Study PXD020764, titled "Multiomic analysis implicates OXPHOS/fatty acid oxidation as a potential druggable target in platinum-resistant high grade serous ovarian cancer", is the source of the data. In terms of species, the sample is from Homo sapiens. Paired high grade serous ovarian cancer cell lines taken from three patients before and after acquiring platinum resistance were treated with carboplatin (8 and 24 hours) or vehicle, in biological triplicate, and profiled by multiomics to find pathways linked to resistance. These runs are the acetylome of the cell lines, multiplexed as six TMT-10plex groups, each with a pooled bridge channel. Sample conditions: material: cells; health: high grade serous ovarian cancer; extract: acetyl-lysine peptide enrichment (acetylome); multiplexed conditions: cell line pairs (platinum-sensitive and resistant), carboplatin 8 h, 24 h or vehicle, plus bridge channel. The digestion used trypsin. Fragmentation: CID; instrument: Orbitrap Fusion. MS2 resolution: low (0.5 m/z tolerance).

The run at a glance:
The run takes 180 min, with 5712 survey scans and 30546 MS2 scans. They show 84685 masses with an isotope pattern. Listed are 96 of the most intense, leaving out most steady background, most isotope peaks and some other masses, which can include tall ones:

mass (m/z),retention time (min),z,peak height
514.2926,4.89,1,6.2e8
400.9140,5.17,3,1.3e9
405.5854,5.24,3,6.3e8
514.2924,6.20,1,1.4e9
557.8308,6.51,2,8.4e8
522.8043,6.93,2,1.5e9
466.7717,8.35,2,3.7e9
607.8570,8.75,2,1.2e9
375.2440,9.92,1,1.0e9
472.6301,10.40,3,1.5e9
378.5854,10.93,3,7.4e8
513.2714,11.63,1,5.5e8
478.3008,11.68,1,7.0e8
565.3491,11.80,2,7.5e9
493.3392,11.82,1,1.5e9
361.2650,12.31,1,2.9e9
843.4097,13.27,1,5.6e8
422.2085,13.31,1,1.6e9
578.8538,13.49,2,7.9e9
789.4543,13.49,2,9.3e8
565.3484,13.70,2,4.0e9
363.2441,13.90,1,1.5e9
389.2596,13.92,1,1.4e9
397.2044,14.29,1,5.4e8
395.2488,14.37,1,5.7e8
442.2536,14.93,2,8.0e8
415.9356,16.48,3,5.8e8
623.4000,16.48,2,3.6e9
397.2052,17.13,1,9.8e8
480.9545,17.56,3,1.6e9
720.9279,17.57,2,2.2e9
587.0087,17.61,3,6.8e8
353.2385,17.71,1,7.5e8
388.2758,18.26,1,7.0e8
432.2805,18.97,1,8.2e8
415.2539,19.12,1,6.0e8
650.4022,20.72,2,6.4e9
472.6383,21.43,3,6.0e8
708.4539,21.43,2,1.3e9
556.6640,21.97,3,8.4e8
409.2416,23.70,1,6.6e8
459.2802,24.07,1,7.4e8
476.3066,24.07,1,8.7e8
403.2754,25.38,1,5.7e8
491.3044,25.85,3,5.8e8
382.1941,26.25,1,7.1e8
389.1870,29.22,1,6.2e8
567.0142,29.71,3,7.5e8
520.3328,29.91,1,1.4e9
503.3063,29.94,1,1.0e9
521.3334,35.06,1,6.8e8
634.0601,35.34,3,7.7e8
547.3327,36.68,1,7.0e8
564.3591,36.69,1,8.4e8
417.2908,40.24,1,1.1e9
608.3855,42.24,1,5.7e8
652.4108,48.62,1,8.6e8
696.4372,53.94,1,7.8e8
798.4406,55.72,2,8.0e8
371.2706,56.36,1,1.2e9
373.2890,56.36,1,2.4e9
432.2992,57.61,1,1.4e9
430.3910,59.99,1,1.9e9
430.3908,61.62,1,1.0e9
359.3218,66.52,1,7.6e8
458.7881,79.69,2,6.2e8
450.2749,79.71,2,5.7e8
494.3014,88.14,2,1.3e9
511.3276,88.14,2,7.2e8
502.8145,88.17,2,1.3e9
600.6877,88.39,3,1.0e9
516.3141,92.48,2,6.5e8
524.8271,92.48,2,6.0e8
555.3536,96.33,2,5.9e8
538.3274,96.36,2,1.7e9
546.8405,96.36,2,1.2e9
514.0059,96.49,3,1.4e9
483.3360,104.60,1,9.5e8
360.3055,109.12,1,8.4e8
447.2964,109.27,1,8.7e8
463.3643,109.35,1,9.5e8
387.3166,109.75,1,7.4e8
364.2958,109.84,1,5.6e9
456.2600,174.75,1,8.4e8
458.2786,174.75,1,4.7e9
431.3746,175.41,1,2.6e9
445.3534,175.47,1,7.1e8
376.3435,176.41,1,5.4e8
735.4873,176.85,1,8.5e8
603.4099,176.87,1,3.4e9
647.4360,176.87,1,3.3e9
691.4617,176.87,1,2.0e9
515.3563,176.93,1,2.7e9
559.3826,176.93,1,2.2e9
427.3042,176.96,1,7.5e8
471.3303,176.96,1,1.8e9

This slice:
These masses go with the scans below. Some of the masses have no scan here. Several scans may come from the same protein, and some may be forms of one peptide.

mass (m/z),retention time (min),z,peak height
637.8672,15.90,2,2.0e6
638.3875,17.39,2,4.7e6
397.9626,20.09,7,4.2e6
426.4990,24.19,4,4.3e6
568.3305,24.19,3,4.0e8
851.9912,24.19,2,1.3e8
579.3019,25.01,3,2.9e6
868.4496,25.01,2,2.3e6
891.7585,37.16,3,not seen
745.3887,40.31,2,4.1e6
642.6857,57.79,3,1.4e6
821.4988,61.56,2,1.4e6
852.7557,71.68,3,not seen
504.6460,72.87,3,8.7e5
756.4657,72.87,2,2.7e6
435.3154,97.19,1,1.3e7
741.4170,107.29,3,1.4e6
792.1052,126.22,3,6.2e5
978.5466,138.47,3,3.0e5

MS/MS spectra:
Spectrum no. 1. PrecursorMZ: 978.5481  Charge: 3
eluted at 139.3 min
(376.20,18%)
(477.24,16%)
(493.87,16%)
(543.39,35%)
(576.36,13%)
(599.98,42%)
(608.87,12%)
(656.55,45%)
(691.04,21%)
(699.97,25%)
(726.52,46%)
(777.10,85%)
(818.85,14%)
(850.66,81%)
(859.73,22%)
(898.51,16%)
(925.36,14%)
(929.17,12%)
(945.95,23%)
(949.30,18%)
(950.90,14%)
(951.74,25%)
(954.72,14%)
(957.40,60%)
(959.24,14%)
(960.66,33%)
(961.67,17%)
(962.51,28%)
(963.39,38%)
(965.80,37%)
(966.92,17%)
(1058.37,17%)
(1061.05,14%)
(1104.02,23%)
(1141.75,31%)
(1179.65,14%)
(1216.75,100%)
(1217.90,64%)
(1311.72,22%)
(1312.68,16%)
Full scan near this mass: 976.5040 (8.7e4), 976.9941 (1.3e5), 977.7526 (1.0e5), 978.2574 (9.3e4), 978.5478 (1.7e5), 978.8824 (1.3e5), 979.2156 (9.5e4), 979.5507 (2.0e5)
Leading candidate: [TMT6plex]-LNSNTQVVLLSATM[Oxidation]PSDVLEVTK[TMT6plex]
How sure: very likely, 90%
Identified fragments: 376.20: y1 | 477.24: y2 | 493.87: b7++ | 543.39: b8++ | 576.36: y3 | 599.98: b9++ | 608.87: y9++ | 656.55: b10++ | 691.04: b11-H2O++ | 699.97: b11++ | 726.52: b12-H2O++ | 777.10: b13-H2O++ | 850.66: b14-H2O++ | 859.73: b14++ or y14-H2O++ | 925.36: y15++ | 951.74: b16++ | 1058.37: b18++ | 1179.65: b20++ | 1216.75: y9 | 1217.90: y9 iso1 | 1311.72: b10 | 1312.68: b10 iso1

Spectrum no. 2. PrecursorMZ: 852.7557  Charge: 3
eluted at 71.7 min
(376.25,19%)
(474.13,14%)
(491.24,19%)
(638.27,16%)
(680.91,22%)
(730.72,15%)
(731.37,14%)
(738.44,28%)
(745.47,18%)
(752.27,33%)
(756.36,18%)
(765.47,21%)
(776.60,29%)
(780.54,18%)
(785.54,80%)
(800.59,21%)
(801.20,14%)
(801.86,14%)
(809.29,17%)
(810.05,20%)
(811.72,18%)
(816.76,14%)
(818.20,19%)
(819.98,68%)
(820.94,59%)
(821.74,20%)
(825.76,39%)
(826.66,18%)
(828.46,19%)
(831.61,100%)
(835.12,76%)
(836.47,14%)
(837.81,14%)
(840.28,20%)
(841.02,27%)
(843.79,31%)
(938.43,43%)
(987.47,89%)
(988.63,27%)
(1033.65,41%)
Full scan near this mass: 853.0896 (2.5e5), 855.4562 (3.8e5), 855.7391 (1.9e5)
Leading candidate: [TMT6plex]-EK[Acetyl]EDDVPQFTSAGENFDK[TMT6plex]
How sure: very likely, 90%
Identified fragments: 376.25: y1 | 491.24: y2 | 638.27: y3 | 730.72: b10++ | 752.27: y4 | 756.36: b4-NH3 | 765.47: b11-H2O++ | 785.54: y12++ | 810.05: b12++ | 835.12: y13++ | 938.43: y6 | 987.47: b6 | 988.63: b6 iso1 | 1033.65: b16++

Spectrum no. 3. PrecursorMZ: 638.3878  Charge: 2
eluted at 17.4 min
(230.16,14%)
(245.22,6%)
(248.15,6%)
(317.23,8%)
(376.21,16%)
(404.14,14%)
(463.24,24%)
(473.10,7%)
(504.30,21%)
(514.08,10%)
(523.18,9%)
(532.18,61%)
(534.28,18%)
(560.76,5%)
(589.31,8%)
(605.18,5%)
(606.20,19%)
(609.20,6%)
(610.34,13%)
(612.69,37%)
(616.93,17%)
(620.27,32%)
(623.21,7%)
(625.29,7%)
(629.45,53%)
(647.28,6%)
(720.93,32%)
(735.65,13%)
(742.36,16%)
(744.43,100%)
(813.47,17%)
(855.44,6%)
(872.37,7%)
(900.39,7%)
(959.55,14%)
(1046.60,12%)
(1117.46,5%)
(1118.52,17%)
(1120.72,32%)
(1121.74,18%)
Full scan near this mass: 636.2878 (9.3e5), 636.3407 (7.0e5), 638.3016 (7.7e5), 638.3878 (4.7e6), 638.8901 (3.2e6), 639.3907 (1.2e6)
Leading candidate: [TMT6plex]-SSQPLASK[TMT6plex]
How sure: near certain, 99%
Identified fragments: 317.23: b1 | 376.21: y1 or a2 | 404.14: b2 | 463.24: y2 | 504.30: a3 | 514.08: b3-H2O | 532.18: b3 | 534.28: y3 | 629.45: parent-H2O++ | 647.28: y4 | 742.36: b5 | 744.43: y5 | 813.47: b6 | 855.44: y6-NH3 | 900.39: b7 | 959.55: y7

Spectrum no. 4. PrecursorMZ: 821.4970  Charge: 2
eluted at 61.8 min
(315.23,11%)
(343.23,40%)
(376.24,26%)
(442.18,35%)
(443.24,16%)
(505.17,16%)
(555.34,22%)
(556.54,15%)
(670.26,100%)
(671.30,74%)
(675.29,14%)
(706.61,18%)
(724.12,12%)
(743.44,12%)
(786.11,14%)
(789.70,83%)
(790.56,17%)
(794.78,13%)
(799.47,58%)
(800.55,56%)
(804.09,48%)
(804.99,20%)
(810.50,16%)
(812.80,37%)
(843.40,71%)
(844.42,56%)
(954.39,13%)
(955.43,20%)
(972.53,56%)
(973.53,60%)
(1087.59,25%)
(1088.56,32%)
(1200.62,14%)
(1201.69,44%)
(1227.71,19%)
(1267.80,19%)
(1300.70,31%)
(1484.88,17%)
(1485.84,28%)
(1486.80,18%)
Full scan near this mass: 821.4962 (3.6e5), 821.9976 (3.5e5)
Leading candidate: [TMT6plex]-LVIDEPAK[Acetyl]EK[TMT6plex]
How sure: near certain, 99%
Identified fragments: 315.23: a1 | 343.23: b1 | 376.24: y1 | 442.18: b2 | 505.17: y2 | 555.34: b3 | 670.26: b4 | 675.29: y3 | 799.47: b5 | 812.80: parent-H2O++ | 843.40: y5 | 955.43: y6-NH3 | 972.53: y6 | 1087.59: y7 | 1200.62: y8

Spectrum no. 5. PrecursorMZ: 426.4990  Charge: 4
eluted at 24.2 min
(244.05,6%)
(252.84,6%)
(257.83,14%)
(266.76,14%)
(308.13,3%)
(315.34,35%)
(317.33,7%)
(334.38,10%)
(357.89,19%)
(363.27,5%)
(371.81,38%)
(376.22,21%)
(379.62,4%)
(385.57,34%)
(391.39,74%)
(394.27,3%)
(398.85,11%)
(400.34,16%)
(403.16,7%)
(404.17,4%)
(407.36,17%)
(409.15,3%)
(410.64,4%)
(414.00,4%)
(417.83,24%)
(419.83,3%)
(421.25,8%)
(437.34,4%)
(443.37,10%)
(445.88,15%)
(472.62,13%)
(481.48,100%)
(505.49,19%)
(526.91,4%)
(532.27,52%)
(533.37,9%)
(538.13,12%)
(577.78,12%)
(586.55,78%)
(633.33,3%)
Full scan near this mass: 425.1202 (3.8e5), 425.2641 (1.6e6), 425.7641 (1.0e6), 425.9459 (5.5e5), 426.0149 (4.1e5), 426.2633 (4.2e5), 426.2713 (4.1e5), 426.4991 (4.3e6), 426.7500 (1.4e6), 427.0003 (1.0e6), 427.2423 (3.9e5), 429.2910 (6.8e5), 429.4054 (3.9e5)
Leading candidate: [TMT6plex]-SSQPLASK[Acetyl]QEK[TMT6plex]
How sure: near certain, 99%
Identified fragments: 371.81: b5++ | 376.22: y1 | 391.39: y8+++ | 407.36: b6++ | 445.88: y5++ | 481.48: y6++ | 505.49: y2 | 532.27: b3 | 533.37: b3 iso1 | 538.13: y7++ | 586.55: y8++ | 633.33: y3

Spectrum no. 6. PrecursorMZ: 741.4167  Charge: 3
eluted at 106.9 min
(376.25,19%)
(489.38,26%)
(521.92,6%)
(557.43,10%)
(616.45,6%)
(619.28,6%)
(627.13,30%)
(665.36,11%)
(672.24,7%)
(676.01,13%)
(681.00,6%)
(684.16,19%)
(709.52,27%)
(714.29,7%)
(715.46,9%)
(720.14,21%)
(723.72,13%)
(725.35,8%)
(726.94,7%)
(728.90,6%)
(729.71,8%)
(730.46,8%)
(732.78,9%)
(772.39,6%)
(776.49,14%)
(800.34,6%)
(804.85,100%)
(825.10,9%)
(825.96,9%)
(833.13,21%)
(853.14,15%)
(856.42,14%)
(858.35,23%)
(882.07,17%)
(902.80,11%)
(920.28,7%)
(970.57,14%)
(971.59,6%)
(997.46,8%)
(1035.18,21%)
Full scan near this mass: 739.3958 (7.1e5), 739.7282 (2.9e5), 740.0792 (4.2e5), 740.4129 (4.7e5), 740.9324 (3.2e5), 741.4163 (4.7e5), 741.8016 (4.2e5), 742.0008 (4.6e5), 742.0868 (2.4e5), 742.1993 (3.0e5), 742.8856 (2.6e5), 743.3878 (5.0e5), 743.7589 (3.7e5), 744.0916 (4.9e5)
Leading candidate: [TMT6plex]-EANQAINPK[Acetyl]LLQLVEDR
How sure: near certain, 99%
Identified fragments: 619.28: b9++ | 627.13: y10++ | 672.24: b4 | 676.01: b10++ | 684.16: y11++ | 715.46: a5 | 725.35: b5-H2O | 732.78: b11++ | 853.14: b13++ | 856.42: b6 | 902.80: b14++ | 970.57: b7 | 971.59: b7 iso1

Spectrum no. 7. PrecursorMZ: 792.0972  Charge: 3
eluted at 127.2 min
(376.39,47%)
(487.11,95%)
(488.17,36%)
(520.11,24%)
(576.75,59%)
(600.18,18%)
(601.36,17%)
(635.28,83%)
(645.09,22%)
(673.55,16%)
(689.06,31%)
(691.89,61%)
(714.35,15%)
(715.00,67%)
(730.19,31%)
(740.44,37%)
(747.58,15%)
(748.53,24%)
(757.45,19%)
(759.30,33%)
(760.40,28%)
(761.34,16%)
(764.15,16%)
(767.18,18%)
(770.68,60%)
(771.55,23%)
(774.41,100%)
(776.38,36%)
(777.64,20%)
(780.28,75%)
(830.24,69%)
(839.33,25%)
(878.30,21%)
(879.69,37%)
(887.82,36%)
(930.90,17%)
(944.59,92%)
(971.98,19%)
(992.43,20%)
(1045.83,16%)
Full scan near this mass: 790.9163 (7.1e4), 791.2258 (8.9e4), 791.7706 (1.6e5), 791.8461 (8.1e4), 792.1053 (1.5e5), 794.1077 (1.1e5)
Leading candidate: [TMT6plex]-GIDVQQ[Deamidated]VSLVINYDLPTNR
How sure: long shot, 35%
Alternatives: [TMT6plex]-GIDVQ[Deamidated]QVSLVINYDLPTNR (long shot, 30%)
Identified fragments (top candidate): 487.11: y4 | 488.17: y4 iso1 | 600.18: y5 | 635.28: b10++ | 691.89: b11++ | 714.35: a5 | 878.30: y7 | 887.82: b14++ | 930.90: y16++ | 944.59: b15++ | 992.43: y8

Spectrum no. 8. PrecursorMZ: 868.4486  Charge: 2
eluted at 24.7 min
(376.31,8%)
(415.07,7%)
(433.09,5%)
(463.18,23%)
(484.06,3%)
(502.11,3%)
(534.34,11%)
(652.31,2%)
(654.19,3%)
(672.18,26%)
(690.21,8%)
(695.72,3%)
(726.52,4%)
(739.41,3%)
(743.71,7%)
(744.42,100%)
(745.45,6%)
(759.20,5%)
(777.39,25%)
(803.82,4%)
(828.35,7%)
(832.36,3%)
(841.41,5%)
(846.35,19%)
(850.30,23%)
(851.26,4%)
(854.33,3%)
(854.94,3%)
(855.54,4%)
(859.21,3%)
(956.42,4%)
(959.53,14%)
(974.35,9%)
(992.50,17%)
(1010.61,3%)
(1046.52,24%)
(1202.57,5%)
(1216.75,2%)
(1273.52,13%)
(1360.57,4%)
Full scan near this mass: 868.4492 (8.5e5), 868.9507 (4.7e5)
Against scan 3, the neutral mass is about 460.12 Da heavier. The peaks in common include that scan's y2, y3, y5 and y7. Shifted by that mass: that scan's b1 to 777.39 (b7 here), b3 to 992.50 (b9 here), b5 to 1202.57 (b11 here), b6 to 1273.52 (b12 here), b7 to 1360.57 (b13 here).
Leading candidate: [Acetyl]-SESSSK[Acetyl]SSQPLASK[TMT6plex]
How sure: near certain, 99%
Identified fragments: 376.31: y1 | 415.07: b4-H2O | 433.09: b4 | 463.18: y2 | 502.11: b5-H2O | 534.34: y3 | 652.31: y10++ | 672.18: b6-H2O | 690.21: b6 | 726.52: y5-H2O | 739.41: y12++ | 744.42: y5 | 745.45: y5 iso1 | 759.20: b7-H2O | 777.39: b7 | 803.82: y13++ | 846.35: b8-H2O | 855.54: y6-NH3 | 959.53: y7 | 974.35: b9-H2O | 992.50: b9 | 1046.52: y8 | 1202.57: b11 | 1216.75: y9 | 1273.52: b12 | 1360.57: b13

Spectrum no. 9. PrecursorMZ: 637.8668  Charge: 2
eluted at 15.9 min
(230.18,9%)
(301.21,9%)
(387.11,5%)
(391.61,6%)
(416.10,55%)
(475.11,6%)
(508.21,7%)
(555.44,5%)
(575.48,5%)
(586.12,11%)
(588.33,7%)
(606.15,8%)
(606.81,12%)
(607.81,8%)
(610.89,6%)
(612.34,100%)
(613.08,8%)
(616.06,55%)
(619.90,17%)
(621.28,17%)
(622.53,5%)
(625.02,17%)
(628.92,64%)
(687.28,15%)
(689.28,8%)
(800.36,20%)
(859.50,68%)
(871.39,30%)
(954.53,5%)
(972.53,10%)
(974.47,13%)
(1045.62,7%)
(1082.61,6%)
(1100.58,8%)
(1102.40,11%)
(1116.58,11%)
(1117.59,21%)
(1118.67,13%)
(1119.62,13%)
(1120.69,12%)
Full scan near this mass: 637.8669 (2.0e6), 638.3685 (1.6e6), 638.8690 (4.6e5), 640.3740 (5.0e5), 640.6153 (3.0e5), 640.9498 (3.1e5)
Leading candidate: [TMT6plex]-ADK[Acetyl]TLATQR
How sure: near certain, 99%
Identified fragments: 301.21: b1 | 387.11: y3-NH3 | 416.10: b2 | 475.11: y4 | 586.12: b3 | 588.33: y5 | 628.92: parent-H2O++ | 687.28: b4 | 689.28: y6 | 800.36: b5 | 859.50: y7 | 871.39: b6 | 954.53: b7-H2O | 972.53: b7 | 974.47: y8 | 1082.61: b8-H2O | 1100.58: b8

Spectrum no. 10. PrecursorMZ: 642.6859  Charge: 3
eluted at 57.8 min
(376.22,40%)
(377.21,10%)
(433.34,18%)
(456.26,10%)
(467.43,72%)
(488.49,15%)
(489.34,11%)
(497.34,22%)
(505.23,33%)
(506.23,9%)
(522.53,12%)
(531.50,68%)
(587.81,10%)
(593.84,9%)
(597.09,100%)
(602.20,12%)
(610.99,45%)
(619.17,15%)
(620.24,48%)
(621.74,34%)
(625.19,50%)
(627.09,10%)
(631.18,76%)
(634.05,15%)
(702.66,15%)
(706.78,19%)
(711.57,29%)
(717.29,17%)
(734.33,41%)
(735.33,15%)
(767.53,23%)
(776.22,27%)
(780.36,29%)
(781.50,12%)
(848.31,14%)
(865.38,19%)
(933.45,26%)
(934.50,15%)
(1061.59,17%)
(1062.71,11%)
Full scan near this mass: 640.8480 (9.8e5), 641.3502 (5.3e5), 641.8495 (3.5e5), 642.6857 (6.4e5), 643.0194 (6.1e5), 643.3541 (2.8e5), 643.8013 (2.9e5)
Leading candidate: [TMT6plex]-LIYSGK[Acetyl]QMNDEK[TMT6plex]
How sure: near certain, 99%
Identified fragments: 376.22: y1 | 377.21: y1 iso1 | 433.34: y5++ | 456.26: b2 | 467.43: b6++ | 497.34: y6++ | 505.23: y2 | 506.23: y2 iso1 | 531.50: b7++ | 587.81: b8-H2O++ | 597.09: b8++ | 610.99: y8++ | 620.24: y3 | 711.57: b10++ | 717.29: y4-NH3 | 734.33: y4 | 735.33: y4 iso1 | 848.31: y5-NH3 | 865.38: y5 | 933.45: b6 | 934.50: b6 iso1 | 1061.59: b7 | 1062.71: b7 iso1

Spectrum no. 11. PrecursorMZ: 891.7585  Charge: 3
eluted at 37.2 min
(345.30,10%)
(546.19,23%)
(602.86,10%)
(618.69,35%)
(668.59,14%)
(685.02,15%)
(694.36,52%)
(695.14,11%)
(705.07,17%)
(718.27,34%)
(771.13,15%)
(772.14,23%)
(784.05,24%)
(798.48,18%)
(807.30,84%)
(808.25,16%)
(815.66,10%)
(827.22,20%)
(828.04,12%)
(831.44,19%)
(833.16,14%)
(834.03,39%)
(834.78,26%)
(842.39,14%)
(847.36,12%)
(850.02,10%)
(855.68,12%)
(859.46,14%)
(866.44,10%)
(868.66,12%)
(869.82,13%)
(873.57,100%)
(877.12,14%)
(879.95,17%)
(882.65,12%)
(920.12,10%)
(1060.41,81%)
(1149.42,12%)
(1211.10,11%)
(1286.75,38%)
Leading candidate: [TMT6plex]-SC[Carbamidomethyl]VEEPEPEPEAAEGDGDK[Acetyl]K[TMT6plex]
How sure: very likely, 90%
Identified fragments: 546.19: y2 | 694.36: y11++ | 705.07: b4 | 718.27: y4 | 798.48: y13-H2O++ | 807.30: y13++ | 833.16: y5 | 834.03: b5 | 1060.41: b7 | 1149.42: b19++

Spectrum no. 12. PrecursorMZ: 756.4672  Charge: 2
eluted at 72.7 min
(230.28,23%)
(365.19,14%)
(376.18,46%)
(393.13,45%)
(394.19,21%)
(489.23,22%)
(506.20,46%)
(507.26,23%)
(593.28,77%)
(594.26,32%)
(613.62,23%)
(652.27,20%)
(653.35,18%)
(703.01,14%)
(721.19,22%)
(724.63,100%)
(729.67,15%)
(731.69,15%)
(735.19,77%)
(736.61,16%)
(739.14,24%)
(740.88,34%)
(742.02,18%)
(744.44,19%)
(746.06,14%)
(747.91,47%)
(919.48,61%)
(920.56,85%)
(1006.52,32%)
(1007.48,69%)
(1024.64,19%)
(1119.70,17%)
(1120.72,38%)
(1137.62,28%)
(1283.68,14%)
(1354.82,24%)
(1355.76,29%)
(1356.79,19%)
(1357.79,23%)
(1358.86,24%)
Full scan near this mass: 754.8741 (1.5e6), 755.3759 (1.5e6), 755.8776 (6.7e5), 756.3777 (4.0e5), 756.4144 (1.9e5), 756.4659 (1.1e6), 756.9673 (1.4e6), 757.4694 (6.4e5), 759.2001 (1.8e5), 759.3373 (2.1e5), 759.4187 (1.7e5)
Leading candidate: [TMT6plex]-YLSPK[Acetyl]YIK[TMT6plex]
How sure: near certain, 99%
Identified fragments: 365.19: a1 | 376.18: y1 | 393.13: b1 | 489.23: y2 | 506.20: b2 | 593.28: b3 | 594.26: b3 iso1 | 652.27: y3 | 919.48: y5 | 1006.52: y6 | 1119.70: y7

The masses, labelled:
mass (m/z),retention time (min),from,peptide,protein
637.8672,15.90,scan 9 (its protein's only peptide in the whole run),[TMT6plex]-ADK[Acetyl]TLATQR,BAZ2A (rests on one peptide)
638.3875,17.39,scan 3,[TMT6plex]-SSQPLASK[TMT6plex],HMGA1
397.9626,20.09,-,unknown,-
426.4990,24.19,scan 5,[TMT6plex]-SSQPLASK[Acetyl]QEK[TMT6plex],HMGA1
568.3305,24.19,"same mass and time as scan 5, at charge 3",[TMT6plex]-SSQPLASK[Acetyl]QEK[TMT6plex],HMGA1
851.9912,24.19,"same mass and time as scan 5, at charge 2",[TMT6plex]-SSQPLASK[Acetyl]QEK[TMT6plex],HMGA1
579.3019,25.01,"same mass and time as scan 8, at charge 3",[Acetyl]-SESSSK[Acetyl]SSQPLASK[TMT6plex],HMGA1
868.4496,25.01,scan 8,[Acetyl]-SESSSK[Acetyl]SSQPLASK[TMT6plex],HMGA1
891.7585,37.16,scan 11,[TMT6plex]-SC[Carbamidomethyl]VEEPEPEPEAAEGDGDK[Acetyl]K[TMT6plex],HDGF
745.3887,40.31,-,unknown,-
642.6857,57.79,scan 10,[TMT6plex]-LIYSGK[Acetyl]QMNDEK[TMT6plex],NEDD8
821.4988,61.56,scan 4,[TMT6plex]-LVIDEPAK[Acetyl]EK[TMT6plex],HDGF
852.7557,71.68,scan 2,[TMT6plex]-EK[Acetyl]EDDVPQFTSAGENFDK[TMT6plex],LAP3
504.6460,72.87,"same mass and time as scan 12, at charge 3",[TMT6plex]-YLSPK[Acetyl]YIK[TMT6plex],EIF4A1
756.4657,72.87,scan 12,[TMT6plex]-YLSPK[Acetyl]YIK[TMT6plex],EIF4A1
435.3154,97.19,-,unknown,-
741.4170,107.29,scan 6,[TMT6plex]-EANQAINPK[Acetyl]LLQLVEDR,DDX5
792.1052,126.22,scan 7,[TMT6plex]-GIDVQQ[Deamidated]VSLVINYDLPTNR (only a guess),"EIF4A1 (or a close relative), if the peptide is right"
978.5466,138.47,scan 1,[TMT6plex]-LNSNTQVVLLSATM[Oxidation]PSDVLEVTK[TMT6plex],EIF4A1

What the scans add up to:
- Scans 1 and 12: 2 peptides of Eukaryotic initiation factor 4A-I (EIF4A1, P60842). These scans cover residues 170-177 and 203-225 of its 406 residues. Scan 7 may belong here too.
- Scans 3, 5 and 8: 3 peptides of High mobility group protein HMG-I/HMG-Y (HMGA1, P17096). These scans cover residues 2-18 of its 107 residues.
- Scans 4 and 11: 2 peptides of Hepatoma-derived growth factor (HDGF, P51858). These scans cover residues 107-126 and 139-148 of its 240 residues.